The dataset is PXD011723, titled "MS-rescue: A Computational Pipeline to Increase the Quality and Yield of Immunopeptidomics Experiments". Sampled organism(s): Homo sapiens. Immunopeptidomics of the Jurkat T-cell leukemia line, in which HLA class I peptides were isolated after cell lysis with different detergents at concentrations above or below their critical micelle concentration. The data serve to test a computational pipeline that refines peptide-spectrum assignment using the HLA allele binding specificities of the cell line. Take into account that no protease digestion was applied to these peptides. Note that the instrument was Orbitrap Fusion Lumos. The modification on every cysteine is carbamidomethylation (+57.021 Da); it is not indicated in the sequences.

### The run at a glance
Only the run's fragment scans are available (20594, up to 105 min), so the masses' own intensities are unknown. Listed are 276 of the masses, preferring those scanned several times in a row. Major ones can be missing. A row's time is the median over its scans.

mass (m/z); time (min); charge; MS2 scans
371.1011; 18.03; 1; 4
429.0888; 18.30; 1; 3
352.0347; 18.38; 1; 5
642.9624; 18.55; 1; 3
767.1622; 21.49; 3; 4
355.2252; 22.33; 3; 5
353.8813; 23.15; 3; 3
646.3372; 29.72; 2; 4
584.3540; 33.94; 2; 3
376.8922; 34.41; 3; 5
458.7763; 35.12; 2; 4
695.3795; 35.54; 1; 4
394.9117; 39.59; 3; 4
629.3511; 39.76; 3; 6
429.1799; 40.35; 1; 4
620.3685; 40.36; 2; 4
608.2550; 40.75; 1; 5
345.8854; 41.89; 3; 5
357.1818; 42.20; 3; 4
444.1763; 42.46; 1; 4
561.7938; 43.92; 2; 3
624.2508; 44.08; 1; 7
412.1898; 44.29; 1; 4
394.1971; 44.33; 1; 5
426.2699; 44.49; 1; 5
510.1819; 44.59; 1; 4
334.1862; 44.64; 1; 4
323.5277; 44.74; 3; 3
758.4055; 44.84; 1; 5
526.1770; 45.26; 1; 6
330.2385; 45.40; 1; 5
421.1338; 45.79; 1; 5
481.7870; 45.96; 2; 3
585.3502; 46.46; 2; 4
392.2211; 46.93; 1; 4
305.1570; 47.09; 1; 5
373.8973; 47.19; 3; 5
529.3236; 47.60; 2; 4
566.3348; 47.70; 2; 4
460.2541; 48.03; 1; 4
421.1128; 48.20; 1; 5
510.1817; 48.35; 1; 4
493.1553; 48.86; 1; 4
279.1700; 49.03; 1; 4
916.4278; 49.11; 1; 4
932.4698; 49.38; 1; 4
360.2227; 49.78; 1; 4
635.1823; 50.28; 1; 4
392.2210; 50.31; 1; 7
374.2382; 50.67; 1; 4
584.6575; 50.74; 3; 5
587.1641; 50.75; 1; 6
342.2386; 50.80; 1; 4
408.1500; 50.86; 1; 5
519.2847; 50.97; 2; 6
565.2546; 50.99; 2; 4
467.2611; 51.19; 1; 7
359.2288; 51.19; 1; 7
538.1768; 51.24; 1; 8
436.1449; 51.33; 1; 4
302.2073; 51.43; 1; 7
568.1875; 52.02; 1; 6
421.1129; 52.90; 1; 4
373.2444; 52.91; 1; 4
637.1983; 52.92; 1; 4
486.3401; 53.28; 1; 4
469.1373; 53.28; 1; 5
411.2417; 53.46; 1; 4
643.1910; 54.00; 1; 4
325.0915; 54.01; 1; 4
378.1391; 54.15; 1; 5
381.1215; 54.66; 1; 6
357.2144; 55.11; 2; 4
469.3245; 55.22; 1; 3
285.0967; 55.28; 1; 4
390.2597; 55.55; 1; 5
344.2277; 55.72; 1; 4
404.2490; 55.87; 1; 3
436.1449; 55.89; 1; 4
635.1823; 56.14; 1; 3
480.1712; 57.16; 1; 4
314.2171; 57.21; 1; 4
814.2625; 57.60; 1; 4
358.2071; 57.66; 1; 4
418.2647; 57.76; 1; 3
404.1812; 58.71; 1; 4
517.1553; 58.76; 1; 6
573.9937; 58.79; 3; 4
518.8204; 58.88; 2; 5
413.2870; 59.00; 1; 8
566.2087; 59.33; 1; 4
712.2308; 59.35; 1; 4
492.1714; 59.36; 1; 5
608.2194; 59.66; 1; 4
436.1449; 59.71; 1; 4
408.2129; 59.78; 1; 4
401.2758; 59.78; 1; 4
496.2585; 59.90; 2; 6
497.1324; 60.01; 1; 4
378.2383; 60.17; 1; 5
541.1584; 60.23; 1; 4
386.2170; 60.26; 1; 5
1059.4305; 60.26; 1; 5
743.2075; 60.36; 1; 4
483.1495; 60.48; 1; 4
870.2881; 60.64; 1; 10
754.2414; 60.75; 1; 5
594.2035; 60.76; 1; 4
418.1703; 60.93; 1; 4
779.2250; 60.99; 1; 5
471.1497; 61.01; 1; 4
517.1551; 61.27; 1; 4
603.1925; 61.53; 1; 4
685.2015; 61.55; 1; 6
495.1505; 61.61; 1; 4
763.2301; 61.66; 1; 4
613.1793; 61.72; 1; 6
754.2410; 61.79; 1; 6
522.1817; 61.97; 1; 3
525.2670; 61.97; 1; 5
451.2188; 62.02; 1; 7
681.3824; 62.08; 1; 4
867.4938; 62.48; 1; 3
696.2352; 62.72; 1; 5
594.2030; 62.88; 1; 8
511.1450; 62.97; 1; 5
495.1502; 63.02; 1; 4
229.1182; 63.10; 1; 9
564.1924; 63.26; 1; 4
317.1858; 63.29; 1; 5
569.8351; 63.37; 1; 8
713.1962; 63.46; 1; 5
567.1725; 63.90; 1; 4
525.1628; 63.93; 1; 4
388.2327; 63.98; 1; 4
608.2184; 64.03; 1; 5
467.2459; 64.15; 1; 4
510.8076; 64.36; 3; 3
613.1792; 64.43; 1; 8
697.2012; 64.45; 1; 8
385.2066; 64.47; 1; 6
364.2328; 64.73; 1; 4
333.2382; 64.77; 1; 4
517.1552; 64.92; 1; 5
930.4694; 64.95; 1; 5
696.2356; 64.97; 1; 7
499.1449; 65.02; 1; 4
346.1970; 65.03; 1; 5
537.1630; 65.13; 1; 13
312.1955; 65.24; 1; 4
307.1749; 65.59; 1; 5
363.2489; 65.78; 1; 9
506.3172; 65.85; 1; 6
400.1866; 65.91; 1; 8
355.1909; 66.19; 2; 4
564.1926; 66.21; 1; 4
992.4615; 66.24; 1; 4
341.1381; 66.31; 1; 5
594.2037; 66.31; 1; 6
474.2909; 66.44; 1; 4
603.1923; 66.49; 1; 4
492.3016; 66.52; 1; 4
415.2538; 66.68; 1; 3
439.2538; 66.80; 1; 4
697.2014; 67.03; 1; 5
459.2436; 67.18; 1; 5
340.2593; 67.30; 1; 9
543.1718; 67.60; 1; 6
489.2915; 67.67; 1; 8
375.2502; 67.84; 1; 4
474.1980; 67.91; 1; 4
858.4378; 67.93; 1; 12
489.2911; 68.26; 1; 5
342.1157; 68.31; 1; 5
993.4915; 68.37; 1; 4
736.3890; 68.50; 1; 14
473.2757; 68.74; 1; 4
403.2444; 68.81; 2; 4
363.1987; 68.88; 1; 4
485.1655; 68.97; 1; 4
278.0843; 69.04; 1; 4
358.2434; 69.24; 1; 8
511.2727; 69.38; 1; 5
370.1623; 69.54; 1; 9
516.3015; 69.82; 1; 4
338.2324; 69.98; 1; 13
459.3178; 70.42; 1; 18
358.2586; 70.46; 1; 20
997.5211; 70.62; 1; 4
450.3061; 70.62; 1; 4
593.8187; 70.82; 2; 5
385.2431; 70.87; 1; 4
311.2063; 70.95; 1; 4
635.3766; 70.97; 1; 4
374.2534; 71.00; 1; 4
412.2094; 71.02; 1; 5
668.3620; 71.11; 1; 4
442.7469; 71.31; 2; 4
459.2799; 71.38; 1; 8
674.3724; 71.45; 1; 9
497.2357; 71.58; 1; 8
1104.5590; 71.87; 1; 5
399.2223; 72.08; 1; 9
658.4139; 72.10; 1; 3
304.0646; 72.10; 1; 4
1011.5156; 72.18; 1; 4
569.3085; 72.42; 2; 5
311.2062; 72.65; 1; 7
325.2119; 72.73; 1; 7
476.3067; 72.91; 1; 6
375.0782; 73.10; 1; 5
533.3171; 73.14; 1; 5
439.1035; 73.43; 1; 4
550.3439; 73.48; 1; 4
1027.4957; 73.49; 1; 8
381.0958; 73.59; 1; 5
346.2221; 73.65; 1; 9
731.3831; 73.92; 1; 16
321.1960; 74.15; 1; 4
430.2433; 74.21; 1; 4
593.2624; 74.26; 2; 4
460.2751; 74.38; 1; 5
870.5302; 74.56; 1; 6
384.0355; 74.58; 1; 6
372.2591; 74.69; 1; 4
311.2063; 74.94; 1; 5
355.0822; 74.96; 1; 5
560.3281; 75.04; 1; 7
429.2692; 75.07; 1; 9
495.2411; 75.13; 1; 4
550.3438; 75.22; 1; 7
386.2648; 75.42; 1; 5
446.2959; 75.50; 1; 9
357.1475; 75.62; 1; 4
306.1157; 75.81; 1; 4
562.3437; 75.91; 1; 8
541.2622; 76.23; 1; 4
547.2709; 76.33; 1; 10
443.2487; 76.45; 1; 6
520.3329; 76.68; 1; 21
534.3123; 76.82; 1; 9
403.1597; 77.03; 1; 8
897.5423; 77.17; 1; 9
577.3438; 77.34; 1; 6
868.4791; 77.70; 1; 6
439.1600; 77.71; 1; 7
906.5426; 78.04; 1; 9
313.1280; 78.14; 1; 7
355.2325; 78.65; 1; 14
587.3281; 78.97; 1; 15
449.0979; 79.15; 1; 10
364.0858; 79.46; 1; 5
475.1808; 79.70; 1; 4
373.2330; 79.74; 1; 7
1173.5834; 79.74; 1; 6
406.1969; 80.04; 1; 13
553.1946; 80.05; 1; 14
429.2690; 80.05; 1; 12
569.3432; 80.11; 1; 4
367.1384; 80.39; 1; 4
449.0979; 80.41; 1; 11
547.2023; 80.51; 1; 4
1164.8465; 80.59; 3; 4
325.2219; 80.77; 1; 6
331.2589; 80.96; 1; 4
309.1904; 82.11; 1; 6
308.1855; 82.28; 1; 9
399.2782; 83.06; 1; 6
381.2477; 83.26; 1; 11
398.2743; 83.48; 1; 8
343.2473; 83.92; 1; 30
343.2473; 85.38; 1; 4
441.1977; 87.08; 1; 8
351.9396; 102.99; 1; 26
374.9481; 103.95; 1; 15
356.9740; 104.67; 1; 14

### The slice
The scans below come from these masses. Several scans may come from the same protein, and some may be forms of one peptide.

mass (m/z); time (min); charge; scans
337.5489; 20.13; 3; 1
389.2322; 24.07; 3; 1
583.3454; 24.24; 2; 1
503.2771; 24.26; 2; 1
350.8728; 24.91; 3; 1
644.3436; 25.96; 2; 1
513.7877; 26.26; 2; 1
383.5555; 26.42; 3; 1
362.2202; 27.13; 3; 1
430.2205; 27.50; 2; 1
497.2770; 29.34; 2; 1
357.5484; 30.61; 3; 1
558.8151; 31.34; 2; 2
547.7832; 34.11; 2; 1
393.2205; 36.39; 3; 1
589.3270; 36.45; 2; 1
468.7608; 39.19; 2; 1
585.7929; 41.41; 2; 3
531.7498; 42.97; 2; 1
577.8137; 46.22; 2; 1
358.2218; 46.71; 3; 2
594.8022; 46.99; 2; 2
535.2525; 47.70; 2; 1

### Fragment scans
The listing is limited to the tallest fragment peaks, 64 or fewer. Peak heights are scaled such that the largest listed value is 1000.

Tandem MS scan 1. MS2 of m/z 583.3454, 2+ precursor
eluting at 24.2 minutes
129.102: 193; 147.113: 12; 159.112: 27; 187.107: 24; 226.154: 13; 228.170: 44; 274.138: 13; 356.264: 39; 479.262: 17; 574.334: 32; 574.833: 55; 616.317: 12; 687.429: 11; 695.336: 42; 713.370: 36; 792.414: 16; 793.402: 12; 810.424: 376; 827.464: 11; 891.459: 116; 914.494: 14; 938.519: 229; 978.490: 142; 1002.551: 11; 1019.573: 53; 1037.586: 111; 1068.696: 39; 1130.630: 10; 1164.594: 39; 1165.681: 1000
Sequence: KVKPPHGFQK - 0.99
From: Lethal(3)malignant brain tumor-like protein 3 (L3MBTL3, Q96JM7)
Interpreted peaks: 1165.68 (precursor+) | 810.42 (y7+) | 938.52 (y8+) | 129.10 (y1-H2O+) | 1037.59 (y9+) | 574.83 (precursor-NH3++) | 1019.57 (b9+) | 228.17 (b2+) | 356.26 (b3+) | 713.37 (y6+) | 574.33 (precursor-H2O++) | 479.26 (y4+) | 793.40 (y7-NH3+) | 147.11 (y1+) | 616.32 (y5+) | 687.43 (b6+) | 1002.55 (b9-NH3+)

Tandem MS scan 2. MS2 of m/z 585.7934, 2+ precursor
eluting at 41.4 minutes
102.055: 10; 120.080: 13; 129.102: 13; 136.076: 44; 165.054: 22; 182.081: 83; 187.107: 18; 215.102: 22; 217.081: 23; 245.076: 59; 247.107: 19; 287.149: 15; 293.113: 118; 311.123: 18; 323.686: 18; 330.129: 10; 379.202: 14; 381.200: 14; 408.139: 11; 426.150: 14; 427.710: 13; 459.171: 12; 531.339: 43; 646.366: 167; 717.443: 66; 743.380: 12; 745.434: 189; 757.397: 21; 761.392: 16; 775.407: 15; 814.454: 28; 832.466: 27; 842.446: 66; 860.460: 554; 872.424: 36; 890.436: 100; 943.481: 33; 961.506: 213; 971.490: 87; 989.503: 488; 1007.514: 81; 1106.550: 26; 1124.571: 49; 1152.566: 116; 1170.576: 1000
Sequence: FRKVDVDEY - 0.99
From: Actin-related protein 2/3 complex subunit 5 (ARPC5, O15511)
Interpreted peaks: 1170.58 (precursor+) | 860.46 (b7+) | 989.50 (b8+) | 961.51 (a8+) | 745.43 (b6+) | 646.37 (b5+) | 293.11 (y2-H2O+) | 971.49 (b8-H2O+) | 182.08 (y1+) | 842.45 (b7-H2O+) | 717.44 (a6+) | 245.08 (internal-DE) | 136.08 (imm Y) | 531.34 (b4+) | 832.47 (a7+) | 217.08 (internal-DE-CO) | 215.10 (internal-VD) | 323.69 (b5++) | 187.11 (internal-VD-CO) | 311.12 (y2+) | 287.15 (b2-NH3+) | 426.15 (y3+) | 120.08 (imm F) | 459.17 (internal-DVDE) | 408.14 (y3-H2O+) | 330.13 (internal-DVD) | 102.06 (imm E)

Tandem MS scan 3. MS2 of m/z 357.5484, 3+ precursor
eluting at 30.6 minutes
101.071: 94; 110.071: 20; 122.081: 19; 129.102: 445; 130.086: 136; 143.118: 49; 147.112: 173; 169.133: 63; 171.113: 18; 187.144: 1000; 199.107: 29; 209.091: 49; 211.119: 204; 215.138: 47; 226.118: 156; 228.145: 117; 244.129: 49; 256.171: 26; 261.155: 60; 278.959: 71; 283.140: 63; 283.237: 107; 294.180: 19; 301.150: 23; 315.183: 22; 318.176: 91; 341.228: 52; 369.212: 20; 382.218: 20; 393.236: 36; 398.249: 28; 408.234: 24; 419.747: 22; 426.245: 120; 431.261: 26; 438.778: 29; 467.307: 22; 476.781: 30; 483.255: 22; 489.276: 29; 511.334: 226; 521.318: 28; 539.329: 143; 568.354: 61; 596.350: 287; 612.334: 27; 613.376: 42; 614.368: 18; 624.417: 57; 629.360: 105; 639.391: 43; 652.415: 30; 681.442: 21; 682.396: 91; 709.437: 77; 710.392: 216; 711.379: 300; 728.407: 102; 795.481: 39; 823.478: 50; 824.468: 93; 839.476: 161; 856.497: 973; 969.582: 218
Sequence: TIARPTIGNK - 0.99
From: S-phase kinase-associated protein 2 (SKP2, Q13309)
Interpreted peaks: 187.14 (a2+) | 856.50 (y8+) | 129.10 (y1-H2O+) | 511.33 (a5+) | 969.58 (y9+) | 147.11 (y1+) | 839.48 (y8-NH3+) | 539.33 (b5+) | 130.09 (y1-NH3+) | 426.25 (internal-ARPT) | 228.15 (internal-AR) | 629.36 (y6+) | 318.18 (y3+) | 261.16 (y2+) | 341.23 (internal-IAR) | 244.13 (y2-NH3+) | 143.12 (internal-IG-CO) | 215.14 (b2+) | 393.24 (y7++) | 476.78 (y9-NH3++) | 199.11 (internal-PT) | 521.32 (b5-H2O+) | 612.33 (y6-NH3+) | 431.26 (y4+) | 301.15 (y3-NH3+) | 419.75 (y8-H2O++) | 483.26 (internal-PTIGN) | 315.18 (y6++) | 369.21 (internal-PTIG) | 171.11 (internal-IG)

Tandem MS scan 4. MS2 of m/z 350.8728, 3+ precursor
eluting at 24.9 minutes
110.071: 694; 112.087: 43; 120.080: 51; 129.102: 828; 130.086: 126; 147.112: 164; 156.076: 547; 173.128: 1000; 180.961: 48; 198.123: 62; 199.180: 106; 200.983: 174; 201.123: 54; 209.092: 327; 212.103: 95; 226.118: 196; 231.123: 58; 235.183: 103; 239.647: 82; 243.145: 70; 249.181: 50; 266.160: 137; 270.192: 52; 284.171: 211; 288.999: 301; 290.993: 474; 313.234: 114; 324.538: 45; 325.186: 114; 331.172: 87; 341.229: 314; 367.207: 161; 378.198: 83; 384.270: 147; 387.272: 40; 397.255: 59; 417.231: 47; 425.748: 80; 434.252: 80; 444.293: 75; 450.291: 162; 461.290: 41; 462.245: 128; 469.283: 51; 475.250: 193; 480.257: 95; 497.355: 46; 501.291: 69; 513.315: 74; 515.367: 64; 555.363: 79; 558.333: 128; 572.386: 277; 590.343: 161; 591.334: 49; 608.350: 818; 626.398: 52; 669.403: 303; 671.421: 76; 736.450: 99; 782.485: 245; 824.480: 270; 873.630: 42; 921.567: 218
Sequence: SLNKPNIHK - 0.99
From: Zinc finger protein 251 (ZNF251, Q9BRH9)
Interpreted peaks: 173.13 (a2+) | 129.10 (y1-H2O+) | 608.35 (y5+) | 110.07 (imm H) | 284.17 (y2+) | 147.11 (y1+) | 266.16 (y2-H2O+) | 462.25 (internal-PNIH) | 130.09 (y1-NH3+) | 325.19 (internal-PNI) | 736.45 (y6+) | 425.75 (y7++) | 397.26 (y3+) | 201.12 (b2+) | 417.23 (y7-NH3++)

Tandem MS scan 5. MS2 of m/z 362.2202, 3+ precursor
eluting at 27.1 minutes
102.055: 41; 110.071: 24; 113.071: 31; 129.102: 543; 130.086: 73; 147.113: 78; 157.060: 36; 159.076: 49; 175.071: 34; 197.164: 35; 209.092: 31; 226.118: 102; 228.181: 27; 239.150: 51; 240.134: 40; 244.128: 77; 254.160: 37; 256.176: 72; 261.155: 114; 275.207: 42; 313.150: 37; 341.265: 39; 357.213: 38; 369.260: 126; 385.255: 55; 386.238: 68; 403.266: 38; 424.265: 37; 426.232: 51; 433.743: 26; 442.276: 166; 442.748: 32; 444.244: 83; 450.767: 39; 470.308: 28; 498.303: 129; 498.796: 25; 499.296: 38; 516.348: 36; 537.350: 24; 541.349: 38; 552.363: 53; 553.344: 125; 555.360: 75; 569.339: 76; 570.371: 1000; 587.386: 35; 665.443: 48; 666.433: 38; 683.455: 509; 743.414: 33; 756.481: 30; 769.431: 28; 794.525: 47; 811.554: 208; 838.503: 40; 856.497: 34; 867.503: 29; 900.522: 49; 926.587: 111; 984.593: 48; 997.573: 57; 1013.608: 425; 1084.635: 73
Sequence: ASDKLPRVAK - 0.99
From: Protein phosphatase 1G (PPM1G, O15355)
Interpreted peaks: 570.37 (y5+) | 129.10 (y1-H2O+) | 683.46 (y6+) | 1013.61 (y9+) | 811.55 (y7+) | 498.30 (y9-H2O++) | 553.34 (y5-NH3+) | 444.24 (internal-SDKL) | 147.11 (y1+) | 244.13 (internal-DK) | 130.09 (y1-NH3+) | 256.18 (internal-RV) | 159.08 (b2+) | 794.53 (y7-NH3+) | 666.43 (y6-NH3+) | 357.21 (internal-DKL) | 254.16 (internal-PR) | 424.27 (internal-PRVA) | 867.50 (b8+) | 228.18 (internal-RV-CO) | 498.80 (y9-NH3++)

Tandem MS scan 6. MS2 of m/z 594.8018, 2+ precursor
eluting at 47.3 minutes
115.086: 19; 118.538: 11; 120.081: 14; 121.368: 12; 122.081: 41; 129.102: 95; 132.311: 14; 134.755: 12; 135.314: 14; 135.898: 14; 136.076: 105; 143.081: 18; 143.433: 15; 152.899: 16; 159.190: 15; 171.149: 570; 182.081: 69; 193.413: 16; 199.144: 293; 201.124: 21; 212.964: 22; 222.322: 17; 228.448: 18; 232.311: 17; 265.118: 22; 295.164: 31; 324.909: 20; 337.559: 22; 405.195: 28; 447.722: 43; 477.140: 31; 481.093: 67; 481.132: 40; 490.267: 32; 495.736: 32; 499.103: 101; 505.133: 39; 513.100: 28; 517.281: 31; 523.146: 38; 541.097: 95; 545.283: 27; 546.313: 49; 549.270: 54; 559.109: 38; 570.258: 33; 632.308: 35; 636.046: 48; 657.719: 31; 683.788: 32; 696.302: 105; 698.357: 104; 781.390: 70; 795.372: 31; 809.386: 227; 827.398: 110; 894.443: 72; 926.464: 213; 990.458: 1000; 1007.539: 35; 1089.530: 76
Sequence: VVYEKQM[+15.9949]LY - 0.99
From: Integrin alpha-L (ITGAL, P20701)
Interpreted peaks: 990.46 (y7+) | 171.15 (a2+) | 199.14 (b2+) | 809.39 (y6-H2O+) | 926.46 (y7-CH4SO+) | 827.40 (y6+) | 136.08 (imm Y) | 698.36 (y5+) | 1089.53 (y8+) | 894.44 (b7+) | 182.08 (y1+) | 549.27 (internal-YEKQ) | 447.72 (b7++) | 1007.54 (b8+) | 570.26 (y4+) | 495.74 (y7++) | 295.16 (y2+) | 517.28 (internal-KQM[+15.9949]L) | 405.20 (y6-H2O++)

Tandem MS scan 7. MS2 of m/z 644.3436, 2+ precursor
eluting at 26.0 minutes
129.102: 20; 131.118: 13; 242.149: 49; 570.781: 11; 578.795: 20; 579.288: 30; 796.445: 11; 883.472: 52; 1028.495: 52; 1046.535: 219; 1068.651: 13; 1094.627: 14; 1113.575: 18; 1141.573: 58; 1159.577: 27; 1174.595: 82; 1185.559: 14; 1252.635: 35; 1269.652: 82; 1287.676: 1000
Sequence: IQYSNHRELK - 0.99
From: Polypyrimidine tract-binding protein 3 (PTBP3, O95758)
Interpreted peaks: 1287.68 (precursor+) | 1046.54 (y8+) | 1174.60 (y9+) | 1141.57 (b9+) | 1028.50 (b8+) | 883.47 (y7+) | 242.15 (b2+) | 579.29 (y9-NH3++) | 129.10 (y1-H2O+) | 578.80 (y9-H2O++) | 1113.58 (a9+) | 796.45 (y6+)

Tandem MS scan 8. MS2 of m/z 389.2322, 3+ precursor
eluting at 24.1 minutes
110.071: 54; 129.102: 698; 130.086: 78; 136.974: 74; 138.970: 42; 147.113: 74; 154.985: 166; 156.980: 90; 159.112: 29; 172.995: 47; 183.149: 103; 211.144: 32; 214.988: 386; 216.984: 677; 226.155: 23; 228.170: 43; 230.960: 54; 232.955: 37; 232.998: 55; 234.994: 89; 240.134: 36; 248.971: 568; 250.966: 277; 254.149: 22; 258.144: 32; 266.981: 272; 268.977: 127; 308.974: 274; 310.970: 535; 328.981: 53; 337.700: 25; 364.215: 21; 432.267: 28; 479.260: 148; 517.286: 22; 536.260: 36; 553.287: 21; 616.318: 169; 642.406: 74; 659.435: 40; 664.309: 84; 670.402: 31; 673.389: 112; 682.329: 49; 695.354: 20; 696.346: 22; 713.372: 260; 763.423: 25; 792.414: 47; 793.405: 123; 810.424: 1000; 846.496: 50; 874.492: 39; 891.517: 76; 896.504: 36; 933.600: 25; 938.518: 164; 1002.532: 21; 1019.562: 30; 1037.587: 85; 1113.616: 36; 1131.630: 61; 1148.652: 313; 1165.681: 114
The same neutral mass as scan 1, in a different charge state and at about the same time. The peaks in common include that scan's b2+, y1+, y4+, y5+, y6+, y7+, y8+ and y9+.
Sequence: KVKPPHGFQK - 0.99
From: Lethal(3)malignant brain tumor-like protein 3 (L3MBTL3, Q96JM7)
Interpreted peaks: 810.42 (y7+) | 129.10 (y1-H2O+) | 713.37 (y6+) | 616.32 (y5+) | 938.52 (y8+) | 479.26 (y4+) | 793.41 (y7-NH3+) | 1165.68 (precursor+) | 1037.59 (y9+) | 130.09 (y1-NH3+) | 891.52 (b8+) | 147.11 (y1+) | 110.07 (imm H) | 228.17 (b2+) | 874.49 (b8-NH3+) | 536.26 (internal-PPHGF) | 240.13 (y4++) | 258.14 (y2-NH3+) | 211.14 (b2-NH3+) | 670.40 (b6-NH3+) | 696.35 (y6-NH3+) | 364.22 (b7-NH3++)

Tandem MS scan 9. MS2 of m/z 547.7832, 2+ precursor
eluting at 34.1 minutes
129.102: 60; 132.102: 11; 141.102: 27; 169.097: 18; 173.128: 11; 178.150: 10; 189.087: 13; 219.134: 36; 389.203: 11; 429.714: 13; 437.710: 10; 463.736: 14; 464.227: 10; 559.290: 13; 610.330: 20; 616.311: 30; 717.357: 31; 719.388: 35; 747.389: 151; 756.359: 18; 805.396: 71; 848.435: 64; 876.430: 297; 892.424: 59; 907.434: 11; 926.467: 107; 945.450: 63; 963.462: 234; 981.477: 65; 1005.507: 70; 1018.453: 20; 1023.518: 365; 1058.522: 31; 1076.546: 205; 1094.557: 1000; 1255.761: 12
Sequence: APGIRDHESL - 0.99
From: Hepatoma-derived growth factor (HDGF, P51858)
Interpreted peaks: 1094.56 (precursor+) | 1023.52 (y9+) | 876.43 (b8+) | 963.46 (b9+) | 747.39 (b7+) | 926.47 (y8+) | 1005.51 (y9-H2O+) | 848.44 (a8+) | 945.45 (b9-H2O+) | 219.13 (y2+) | 719.39 (a7+) | 141.10 (a2+) | 610.33 (b6+) | 169.10 (b2+) | 756.36 (y6+) | 463.74 (y8++) | 429.71 (b8-H2O++) | 132.10 (y1+)

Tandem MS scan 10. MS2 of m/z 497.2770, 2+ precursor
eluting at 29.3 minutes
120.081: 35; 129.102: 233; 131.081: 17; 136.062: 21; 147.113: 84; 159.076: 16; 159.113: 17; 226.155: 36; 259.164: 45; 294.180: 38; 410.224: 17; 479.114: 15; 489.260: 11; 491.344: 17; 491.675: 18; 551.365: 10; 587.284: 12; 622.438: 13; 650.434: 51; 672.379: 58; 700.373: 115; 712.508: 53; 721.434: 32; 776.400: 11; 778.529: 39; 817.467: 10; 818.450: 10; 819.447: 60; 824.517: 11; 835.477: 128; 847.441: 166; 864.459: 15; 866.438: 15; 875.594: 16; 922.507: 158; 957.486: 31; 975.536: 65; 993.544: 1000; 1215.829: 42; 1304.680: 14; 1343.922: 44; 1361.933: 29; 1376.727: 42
Sequence: ASNGRTLFK - 0.99
From: DnaJ homolog subfamily C member 13 (DNAJC13, O75165)
Interpreted peaks: 993.54 (precursor+) | 129.10 (y1-H2O+) | 847.44 (b8+) | 922.51 (y8+) | 835.48 (y7+) | 700.37 (b7+) | 147.11 (y1+) | 819.45 (a8+) | 672.38 (a7+) | 294.18 (y2+) | 120.08 (imm F) | 721.43 (y6+) | 131.08 (a2+) | 159.08 (b2+) | 587.28 (b6+) | 818.45 (y7-NH3+) | 817.47 (y7-H2O+)

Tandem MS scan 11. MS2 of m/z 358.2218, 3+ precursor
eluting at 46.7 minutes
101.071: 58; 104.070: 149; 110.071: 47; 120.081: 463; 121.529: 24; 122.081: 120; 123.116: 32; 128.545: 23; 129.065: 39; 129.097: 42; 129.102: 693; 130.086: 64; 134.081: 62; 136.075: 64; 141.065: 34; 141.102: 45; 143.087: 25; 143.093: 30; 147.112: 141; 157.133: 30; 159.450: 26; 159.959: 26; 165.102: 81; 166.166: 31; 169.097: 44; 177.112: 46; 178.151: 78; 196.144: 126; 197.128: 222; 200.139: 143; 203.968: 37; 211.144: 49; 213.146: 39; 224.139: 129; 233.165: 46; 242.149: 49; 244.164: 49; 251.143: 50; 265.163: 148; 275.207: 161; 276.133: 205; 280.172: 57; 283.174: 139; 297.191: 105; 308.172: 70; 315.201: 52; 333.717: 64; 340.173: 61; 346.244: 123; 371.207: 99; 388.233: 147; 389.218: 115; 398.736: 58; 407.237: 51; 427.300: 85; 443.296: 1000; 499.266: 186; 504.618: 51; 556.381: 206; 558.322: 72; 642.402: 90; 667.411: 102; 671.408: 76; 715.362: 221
Sequence: QLFQLPAKK - 0.99
From: Mortality factor 4-like protein 2 (MORF4L2, Q15014)
Interpreted peaks: 443.30 (y4+) | 129.10 (y1-H2O+) | 120.08 (imm F) | 556.38 (y5+) | 276.13 (internal-FQ) | 499.27 (b4-H2O+) | 275.21 (y2+) | 200.14 (internal-AK) | 147.11 (y1+) | 224.14 (b2-H2O+) | 346.24 (y3+) | 389.22 (b3+) | 297.19 (internal-PAK) | 667.41 (y6-NH3+) | 371.21 (b3-H2O+) | 130.09 (y1-NH3+) | 101.07 (a1+) | 242.15 (b2+) | 211.14 (internal-LP) | 141.10 (internal-PA-CO) | 169.10 (internal-PA)

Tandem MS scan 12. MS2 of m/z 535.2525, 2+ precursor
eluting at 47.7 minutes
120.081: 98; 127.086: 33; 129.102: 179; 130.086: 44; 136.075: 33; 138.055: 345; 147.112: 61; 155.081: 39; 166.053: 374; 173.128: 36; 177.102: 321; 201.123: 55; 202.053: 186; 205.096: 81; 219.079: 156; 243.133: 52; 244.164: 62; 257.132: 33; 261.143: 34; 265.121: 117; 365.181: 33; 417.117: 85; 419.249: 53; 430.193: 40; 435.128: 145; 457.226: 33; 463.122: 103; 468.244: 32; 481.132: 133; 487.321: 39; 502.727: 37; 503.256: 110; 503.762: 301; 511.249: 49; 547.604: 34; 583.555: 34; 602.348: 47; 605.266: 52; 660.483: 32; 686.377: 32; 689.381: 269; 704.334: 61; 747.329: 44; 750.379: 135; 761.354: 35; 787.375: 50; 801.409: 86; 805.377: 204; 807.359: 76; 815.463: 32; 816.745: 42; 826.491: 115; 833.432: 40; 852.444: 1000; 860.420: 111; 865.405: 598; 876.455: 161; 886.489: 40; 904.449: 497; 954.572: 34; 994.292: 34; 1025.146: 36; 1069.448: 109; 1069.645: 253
Sequence: GFDERVTVM[+15.9949] - 0.99
From: DNA-dependent protein kinase catalytic subunit (PRKDC, P78527)
Interpreted peaks: 865.41 (y7+) | 904.45 (b8+) | 166.05 (y1+) | 177.10 (a2+) | 805.38 (b7+) | 876.46 (a8+) | 750.38 (y6+) | 265.12 (y2+) | 120.08 (imm F) | 801.41 (y7-CH4SO+) | 205.10 (b2+) | 704.33 (b6+) | 201.12 (y2-CH4SO+) | 605.27 (b5+) | 787.38 (b7-H2O+) | 686.38 (y6-CH4SO+)

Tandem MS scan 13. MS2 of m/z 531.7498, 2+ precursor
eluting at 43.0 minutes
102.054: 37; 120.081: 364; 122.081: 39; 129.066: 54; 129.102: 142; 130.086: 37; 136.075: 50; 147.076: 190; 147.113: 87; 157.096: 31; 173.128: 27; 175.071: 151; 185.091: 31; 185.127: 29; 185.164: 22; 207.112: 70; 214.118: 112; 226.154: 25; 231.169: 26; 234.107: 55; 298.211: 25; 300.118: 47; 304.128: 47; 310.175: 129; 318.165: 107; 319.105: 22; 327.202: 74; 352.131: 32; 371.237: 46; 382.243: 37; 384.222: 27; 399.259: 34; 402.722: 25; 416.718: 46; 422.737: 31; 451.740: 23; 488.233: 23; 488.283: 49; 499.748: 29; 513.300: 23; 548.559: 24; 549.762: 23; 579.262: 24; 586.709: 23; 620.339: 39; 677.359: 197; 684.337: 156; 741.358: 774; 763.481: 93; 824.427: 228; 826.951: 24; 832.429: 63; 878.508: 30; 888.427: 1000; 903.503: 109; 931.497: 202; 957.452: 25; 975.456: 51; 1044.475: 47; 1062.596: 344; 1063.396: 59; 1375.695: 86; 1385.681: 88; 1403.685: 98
Sequence: SSFGNM[+15.9949]IYK - 0.99
From: Pantothenate kinase 3 (PANK3, Q9H999)
Interpreted peaks: 888.43 (y7+) | 741.36 (y6+) | 120.08 (imm F) | 824.43 (y7-CH4SO+) | 677.36 (y6-CH4SO+) | 147.08 (a2+) | 684.34 (y5+) | 175.07 (b2+) | 129.10 (y1-H2O+) | 310.18 (y2+) | 147.11 (y1+) | 975.46 (y8+) | 136.08 (imm Y) | 304.13 (b3-H2O+) | 620.34 (y5-CH4SO+) | 130.09 (y1-NH3+) | 499.75 (precursor-CH4SO++) | 957.45 (y8-H2O+) | 488.23 (y8++) | 319.11 (internal-GNM[+15.9949])

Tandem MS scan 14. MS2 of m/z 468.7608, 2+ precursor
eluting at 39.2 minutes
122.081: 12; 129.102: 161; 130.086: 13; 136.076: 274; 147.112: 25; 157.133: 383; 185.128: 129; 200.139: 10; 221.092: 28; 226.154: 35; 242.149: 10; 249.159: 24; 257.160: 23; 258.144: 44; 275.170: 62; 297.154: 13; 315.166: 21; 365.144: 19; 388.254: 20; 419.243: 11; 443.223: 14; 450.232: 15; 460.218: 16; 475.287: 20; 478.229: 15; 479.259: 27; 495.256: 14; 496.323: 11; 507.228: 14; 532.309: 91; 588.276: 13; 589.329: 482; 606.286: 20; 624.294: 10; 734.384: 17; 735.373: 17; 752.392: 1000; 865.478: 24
Sequence: ALYGGSLQK - 0.99
From: GPI inositol-deacylase (PGAP1, Q75T13)
Interpreted peaks: 752.39 (y7+) | 589.33 (y6+) | 157.13 (a2+) | 136.08 (imm Y) | 129.10 (y1-H2O+) | 185.13 (b2+) | 532.31 (y5+) | 275.17 (y2+) | 258.14 (y2-NH3+) | 221.09 (internal-YG) | 147.11 (y1+) | 865.48 (y8+) | 257.16 (y2-H2O+) | 315.17 (internal-GGSL) | 388.25 (y3+) | 475.29 (y4+) | 365.14 (internal-YGGS) | 735.37 (y7-NH3+) | 734.38 (y7-H2O+) | 130.09 (y1-NH3+) | 242.15 (internal-LQ)

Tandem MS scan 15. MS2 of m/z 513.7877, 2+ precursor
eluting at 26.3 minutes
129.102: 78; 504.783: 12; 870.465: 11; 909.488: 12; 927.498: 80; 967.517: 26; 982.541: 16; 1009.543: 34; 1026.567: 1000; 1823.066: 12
Sequence: RPRPTEATV - 0.90
From: Rho GTPase-activating protein 45 (ARHGAP45, Q92619)
Interpreted peaks: 1026.57 (precursor+) | 504.78 (precursor-H2O++) | 909.49 (b8+) | 870.47 (y8+)

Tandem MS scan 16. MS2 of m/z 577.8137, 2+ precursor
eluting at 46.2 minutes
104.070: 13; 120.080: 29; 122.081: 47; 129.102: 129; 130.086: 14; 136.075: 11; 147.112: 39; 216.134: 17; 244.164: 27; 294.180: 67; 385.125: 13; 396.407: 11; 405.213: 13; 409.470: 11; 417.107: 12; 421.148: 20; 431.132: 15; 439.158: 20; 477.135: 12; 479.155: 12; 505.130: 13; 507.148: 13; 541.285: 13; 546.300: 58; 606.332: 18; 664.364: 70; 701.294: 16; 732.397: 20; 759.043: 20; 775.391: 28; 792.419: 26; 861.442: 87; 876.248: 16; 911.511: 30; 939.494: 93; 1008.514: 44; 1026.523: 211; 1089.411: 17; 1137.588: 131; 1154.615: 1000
Sequence: KSFQGALEFK - 0.99
From: ATP-binding cassette sub-family B member 10, mitochondrial (ABCB10, Q9NRK6)
Interpreted peaks: 1154.62 (precursor+) | 1026.52 (y9+) | 129.10 (y1-H2O+) | 939.49 (y8+) | 861.44 (b8+) | 664.36 (y6+) | 294.18 (y2+) | 1008.51 (b9+) | 147.11 (y1+) | 120.08 (imm F) | 775.39 (y7-NH3+) | 792.42 (y7+) | 732.40 (b7+) | 216.13 (b2+) | 130.09 (y1-NH3+) | 405.21 (y3-H2O+)

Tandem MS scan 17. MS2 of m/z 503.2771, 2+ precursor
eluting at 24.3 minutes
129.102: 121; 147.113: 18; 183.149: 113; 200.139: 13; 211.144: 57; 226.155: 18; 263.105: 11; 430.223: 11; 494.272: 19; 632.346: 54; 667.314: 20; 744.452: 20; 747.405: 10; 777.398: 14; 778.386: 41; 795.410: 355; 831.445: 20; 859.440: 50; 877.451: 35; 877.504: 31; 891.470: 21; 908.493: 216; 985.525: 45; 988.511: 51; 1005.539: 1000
Sequence: PLYGRGSQK - 0.99
From: E3 ubiquitin-protein ligase RNF5 (RNF5, Q99942)
Interpreted peaks: 1005.54 (precursor+) | 795.41 (y7+) | 908.49 (y8+) | 129.10 (y1-H2O+) | 183.15 (a2+) | 211.14 (b2+) | 632.35 (y6+) | 859.44 (b8+) | 778.39 (y7-NH3+) | 891.47 (y8-NH3+) | 831.45 (a8+) | 494.27 (precursor-H2O++) | 147.11 (y1+) | 777.40 (y7-H2O+) | 430.22 (b8++)

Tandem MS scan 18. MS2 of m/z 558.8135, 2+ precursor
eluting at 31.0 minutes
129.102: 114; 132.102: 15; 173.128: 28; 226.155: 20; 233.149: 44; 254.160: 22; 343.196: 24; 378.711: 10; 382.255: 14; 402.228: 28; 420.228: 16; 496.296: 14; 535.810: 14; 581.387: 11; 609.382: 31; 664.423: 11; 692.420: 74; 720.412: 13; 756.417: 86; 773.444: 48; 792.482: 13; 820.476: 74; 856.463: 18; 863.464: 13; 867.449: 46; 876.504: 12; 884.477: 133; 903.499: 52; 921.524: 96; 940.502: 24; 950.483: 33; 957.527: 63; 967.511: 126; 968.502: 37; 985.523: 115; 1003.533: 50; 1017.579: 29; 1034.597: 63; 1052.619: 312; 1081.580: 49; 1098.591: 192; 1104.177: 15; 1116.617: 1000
Sequence: RPKNLM[+15.9949]QTL - 0.99
From: PALM2-AKAP2 fusion protein (PALM2AKAP2, Q9Y2D5)
Interpreted peaks: 1116.62 (precursor+) | 884.48 (b7+) | 967.51 (b8-H2O+) | 985.52 (b8+) | 921.52 (b8-CH4SO+) | 756.42 (b6+) | 692.42 (b6-CH4SO+) | 820.48 (b7-CH4SO+) | 957.53 (a8+) | 867.45 (b7-NH3+) | 233.15 (y2+) | 968.50 (b8-NH3+) | 609.38 (b5+) | 343.20 (y3-H2O+) | 254.16 (b2+) | 132.10 (y1+) | 496.30 (b4+) | 382.26 (b3+) | 863.46 (y7+) | 581.39 (a5+) | 378.71 (b6++)

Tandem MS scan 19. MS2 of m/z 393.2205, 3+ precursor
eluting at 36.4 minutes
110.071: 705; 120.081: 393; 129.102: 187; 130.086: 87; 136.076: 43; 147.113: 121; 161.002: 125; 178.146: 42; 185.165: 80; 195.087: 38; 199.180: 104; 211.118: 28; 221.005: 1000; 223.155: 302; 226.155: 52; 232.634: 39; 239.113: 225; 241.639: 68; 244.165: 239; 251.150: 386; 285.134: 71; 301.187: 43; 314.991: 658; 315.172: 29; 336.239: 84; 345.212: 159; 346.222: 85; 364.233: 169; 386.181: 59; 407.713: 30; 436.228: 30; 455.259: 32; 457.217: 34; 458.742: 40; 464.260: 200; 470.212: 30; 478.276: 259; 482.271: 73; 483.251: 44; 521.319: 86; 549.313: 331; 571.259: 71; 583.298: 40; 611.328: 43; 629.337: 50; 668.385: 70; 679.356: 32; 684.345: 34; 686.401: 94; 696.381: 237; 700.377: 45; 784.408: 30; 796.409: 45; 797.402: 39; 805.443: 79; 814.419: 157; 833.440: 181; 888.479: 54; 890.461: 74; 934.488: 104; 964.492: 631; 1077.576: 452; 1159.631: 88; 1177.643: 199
Sequence: HLINAFHTPK - 0.99
From: ATP-dependent zinc metalloprotease YME1L1 (YME1L1, Q96TA2)
Interpreted peaks: 110.07 (imm H) | 120.08 (imm F) | 251.15 (b2+) | 549.31 (b5+) | 223.16 (a2+) | 478.28 (b4+) | 244.17 (y2+) | 696.38 (b6+) | 239.11 (internal-HT) | 464.26 (y8++) | 1177.64 (precursor+) | 129.10 (y1-H2O+) | 833.44 (b7+) | 364.23 (b3+) | 345.21 (y3+) | 814.42 (y7+) | 147.11 (y1+) | 934.49 (b8+) | 130.09 (y1-NH3+) | 521.32 (a5+) | 346.22 (b3-H2O+) | 336.24 (a3+) | 805.44 (a7+) | 482.27 (y4+) | 285.13 (internal-FH) | 668.39 (a6+) | 241.64 (y4++) | 386.18 (internal-FHT) | 226.16 (y2-H2O+) | 629.34 (y5+) | 700.38 (y6+) | 796.41 (y7-H2O+) | 611.33 (y5-H2O+) | 458.74 (b8-H2O++) | 232.63 (y4-H2O++) | 457.22 (internal-AFHT) | 679.36 (b6-NH3+) | 407.71 (y7++) | 470.21 (internal-NAFH) | 315.17 (y5++) | 211.12 (internal-HT-CO)

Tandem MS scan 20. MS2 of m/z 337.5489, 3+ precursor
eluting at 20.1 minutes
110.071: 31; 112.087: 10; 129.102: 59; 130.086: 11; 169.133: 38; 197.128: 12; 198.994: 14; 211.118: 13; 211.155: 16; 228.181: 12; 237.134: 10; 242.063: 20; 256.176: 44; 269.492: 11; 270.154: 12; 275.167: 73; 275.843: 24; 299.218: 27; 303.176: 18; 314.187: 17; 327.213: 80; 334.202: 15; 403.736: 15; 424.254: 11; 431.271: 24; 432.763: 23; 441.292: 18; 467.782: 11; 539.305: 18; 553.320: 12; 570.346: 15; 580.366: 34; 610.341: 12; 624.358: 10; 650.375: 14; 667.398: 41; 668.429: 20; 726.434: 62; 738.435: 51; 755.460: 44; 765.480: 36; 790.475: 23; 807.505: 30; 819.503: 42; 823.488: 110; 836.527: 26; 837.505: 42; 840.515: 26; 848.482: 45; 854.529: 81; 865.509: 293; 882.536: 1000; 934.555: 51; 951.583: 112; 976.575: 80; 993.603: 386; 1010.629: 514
Sequence: RVAPRARGK - 0.99
From: Proliferation marker protein Ki-67 (MKI67, P46013)
Interpreted peaks: 1010.63 (precursor+) | 854.53 (y8+) | 327.21 (b3+) | 129.10 (y1-H2O+) | 738.44 (y7-NH3+) | 755.46 (y7+) | 256.18 (b2+) | 837.51 (y8-NH3+) | 667.40 (y6-NH3+) | 580.37 (b5+) | 807.51 (b7+) | 299.22 (a3+) | 431.27 (y4+) | 790.48 (b7-NH3+) | 432.76 (b8++) | 334.20 (y6-NH3++) | 570.35 (y5-NH3+) | 228.18 (a2+) | 424.25 (b8-NH3++) | 130.09 (y1-NH3+) | 112.09 (imm R-NH3)

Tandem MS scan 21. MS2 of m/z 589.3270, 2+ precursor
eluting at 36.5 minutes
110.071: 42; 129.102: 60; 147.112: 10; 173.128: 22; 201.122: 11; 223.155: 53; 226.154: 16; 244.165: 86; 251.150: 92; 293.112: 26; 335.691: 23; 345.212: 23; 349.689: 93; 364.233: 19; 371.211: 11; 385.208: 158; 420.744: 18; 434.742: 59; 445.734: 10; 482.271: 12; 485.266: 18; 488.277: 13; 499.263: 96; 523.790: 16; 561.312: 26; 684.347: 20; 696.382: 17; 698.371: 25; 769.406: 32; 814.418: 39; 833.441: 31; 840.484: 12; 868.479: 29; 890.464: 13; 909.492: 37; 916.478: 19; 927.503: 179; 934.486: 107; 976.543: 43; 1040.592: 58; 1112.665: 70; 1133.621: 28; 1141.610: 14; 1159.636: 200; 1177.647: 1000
Same neutral mass as scan 19, at another charge and at about the same time. Recurring here: that scan's b6+, b7+, b8+, y1+, y2+, y3+, y4+ and y7+.
Sequence: HLINAFHTPK - 0.99
From: ATP-dependent zinc metalloprotease YME1L1 (YME1L1, Q96TA2)
Interpreted peaks: 1177.65 (precursor+) | 927.50 (y8+) | 934.49 (b8+) | 251.15 (b2+) | 244.17 (y2+) | 129.10 (y1-H2O+) | 1040.59 (y9+) | 223.16 (a2+) | 110.07 (imm H) | 814.42 (y7+) | 909.49 (y8-H2O+) | 833.44 (b7+) | 345.21 (y3+) | 916.48 (b8-H2O+) | 364.23 (b3+) | 696.38 (b6+) | 226.15 (y2-H2O+) | 482.27 (y4+) | 147.11 (y1+)
Likely also present: RLYQHAVEY [z=2] - 561.31 (b4+) | 698.37 (b5+) | 769.41 (b6+) | 868.48 (b7+)

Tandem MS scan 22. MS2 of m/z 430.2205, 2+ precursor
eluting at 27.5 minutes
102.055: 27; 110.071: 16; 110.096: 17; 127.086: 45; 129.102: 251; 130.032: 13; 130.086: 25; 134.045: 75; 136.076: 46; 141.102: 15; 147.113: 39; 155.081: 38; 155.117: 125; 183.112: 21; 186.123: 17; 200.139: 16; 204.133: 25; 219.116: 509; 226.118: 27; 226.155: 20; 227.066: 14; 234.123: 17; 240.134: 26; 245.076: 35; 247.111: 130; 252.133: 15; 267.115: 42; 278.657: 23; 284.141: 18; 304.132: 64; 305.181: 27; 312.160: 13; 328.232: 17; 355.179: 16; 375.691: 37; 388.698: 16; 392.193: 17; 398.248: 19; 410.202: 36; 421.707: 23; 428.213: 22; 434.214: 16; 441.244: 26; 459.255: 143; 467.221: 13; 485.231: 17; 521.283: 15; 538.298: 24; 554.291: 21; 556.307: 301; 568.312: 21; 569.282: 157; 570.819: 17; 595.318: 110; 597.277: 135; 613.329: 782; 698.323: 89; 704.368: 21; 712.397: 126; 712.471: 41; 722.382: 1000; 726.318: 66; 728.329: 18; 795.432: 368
Sequence: M[+15.9949]VGPPGTGK - 0.99
From: Katanin p60 ATPase-containing subunit A1 (KATNA1, O75449) (or a close relative)
Interpreted peaks: 613.33 (y7+) | 219.12 (a2+) | 556.31 (y6+) | 129.10 (y1-H2O+) | 459.26 (y5+) | 247.11 (b2+) | 712.40 (y8+) | 595.32 (y7-H2O+) | 304.13 (b3+) | 127.09 (internal-GP-CO) | 147.11 (y1+) | 155.08 (internal-GP) | 410.20 (internal-PPGTG) | 305.18 (y3+) | 240.13 (b3-CH4SO+) | 441.24 (y5-H2O+) | 204.13 (y2+) | 130.09 (y1-NH3+) | 538.30 (y6-H2O+) | 278.66 (y6++) | 421.71 (precursor-NH3++) | 183.11 (b2-CH4SO+) | 186.12 (y2-H2O+) | 252.13 (internal-GPP)

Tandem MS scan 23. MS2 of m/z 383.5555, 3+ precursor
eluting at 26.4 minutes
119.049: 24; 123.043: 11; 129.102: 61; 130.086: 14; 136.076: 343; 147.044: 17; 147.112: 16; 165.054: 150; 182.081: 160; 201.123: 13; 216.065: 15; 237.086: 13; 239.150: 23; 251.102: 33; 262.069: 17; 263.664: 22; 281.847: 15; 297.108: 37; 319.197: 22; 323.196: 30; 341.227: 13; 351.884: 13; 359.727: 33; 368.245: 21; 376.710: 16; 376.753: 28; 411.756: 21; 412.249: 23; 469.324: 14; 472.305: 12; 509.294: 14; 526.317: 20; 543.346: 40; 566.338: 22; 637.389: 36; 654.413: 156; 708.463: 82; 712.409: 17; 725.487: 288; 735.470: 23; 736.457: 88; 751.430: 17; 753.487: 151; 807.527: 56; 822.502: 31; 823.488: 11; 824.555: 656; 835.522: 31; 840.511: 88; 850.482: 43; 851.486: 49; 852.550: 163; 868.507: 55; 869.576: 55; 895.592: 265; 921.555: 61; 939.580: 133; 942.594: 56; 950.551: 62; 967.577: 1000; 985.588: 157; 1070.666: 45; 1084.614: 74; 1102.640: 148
Sequence: VRNRKVVDY - 0.99
From: Nuclear ubiquitous casein and cyclin-dependent kinase substrate 1 (NUCKS1, Q9H1E3)
Interpreted peaks: 967.58 (b8+) | 824.56 (a7+) | 136.08 (imm Y) | 725.49 (a6+) | 852.55 (b7+) | 182.08 (y1+) | 654.41 (b5+) | 753.49 (b6+) | 939.58 (a8+) | 736.46 (b6-NH3+) | 950.55 (b8-NH3+) | 297.11 (y2+) | 637.39 (b5-NH3+) | 835.52 (b7-NH3+) | 735.47 (b6-H2O+) | 239.15 (b2-NH3+) | 263.66 (b4++) | 319.20 (b5-NH3++) | 526.32 (b4+) | 509.29 (b4-NH3+)

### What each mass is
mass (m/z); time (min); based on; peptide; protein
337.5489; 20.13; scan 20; RVAPRARGK; MKI67
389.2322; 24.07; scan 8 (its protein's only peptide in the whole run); KVKPPHGFQK; L3MBTL3 (rests on one peptide)
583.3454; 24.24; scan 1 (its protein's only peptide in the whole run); KVKPPHGFQK; L3MBTL3 (rests on one peptide)
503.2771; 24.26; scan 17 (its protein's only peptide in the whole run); PLYGRGSQK; RNF5 (rests on one peptide)
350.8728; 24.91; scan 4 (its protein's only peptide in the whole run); SLNKPNIHK; ZNF251 (rests on one peptide)
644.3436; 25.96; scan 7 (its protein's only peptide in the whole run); IQYSNHRELK; PTBP3 (rests on one peptide)
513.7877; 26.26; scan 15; RPRPTEATV; ARHGAP45
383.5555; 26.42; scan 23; VRNRKVVDY; NUCKS1
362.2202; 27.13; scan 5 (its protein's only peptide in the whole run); ASDKLPRVAK; PPM1G (rests on one peptide)
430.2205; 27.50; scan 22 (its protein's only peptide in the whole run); M[+15.9949]VGPPGTGK; KATNA1 (or a close relative) (rests on one peptide)
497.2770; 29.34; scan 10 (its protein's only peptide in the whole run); ASNGRTLFK; DNAJC13 (rests on one peptide)
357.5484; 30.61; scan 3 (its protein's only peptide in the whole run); TIARPTIGNK; SKP2 (rests on one peptide)
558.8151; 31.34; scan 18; RPKNLM[+15.9949]QTL; PALM2AKAP2
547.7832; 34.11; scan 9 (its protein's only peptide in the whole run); APGIRDHESL; HDGF (rests on one peptide)
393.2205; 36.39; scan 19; HLINAFHTPK; YME1L1
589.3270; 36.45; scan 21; HLINAFHTPK; YME1L1
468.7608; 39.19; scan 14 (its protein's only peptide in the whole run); ALYGGSLQK; PGAP1 (rests on one peptide)
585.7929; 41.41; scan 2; FRKVDVDEY; ARPC5
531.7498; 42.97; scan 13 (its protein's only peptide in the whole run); SSFGNM[+15.9949]IYK; PANK3 (rests on one peptide)
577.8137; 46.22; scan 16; KSFQGALEFK; ABCB10
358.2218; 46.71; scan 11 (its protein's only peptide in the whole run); QLFQLPAKK; MORF4L2 (rests on one peptide)
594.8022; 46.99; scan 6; VVYEKQM[+15.9949]LY; ITGAL
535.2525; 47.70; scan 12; GFDERVTVM[+15.9949]; PRKDC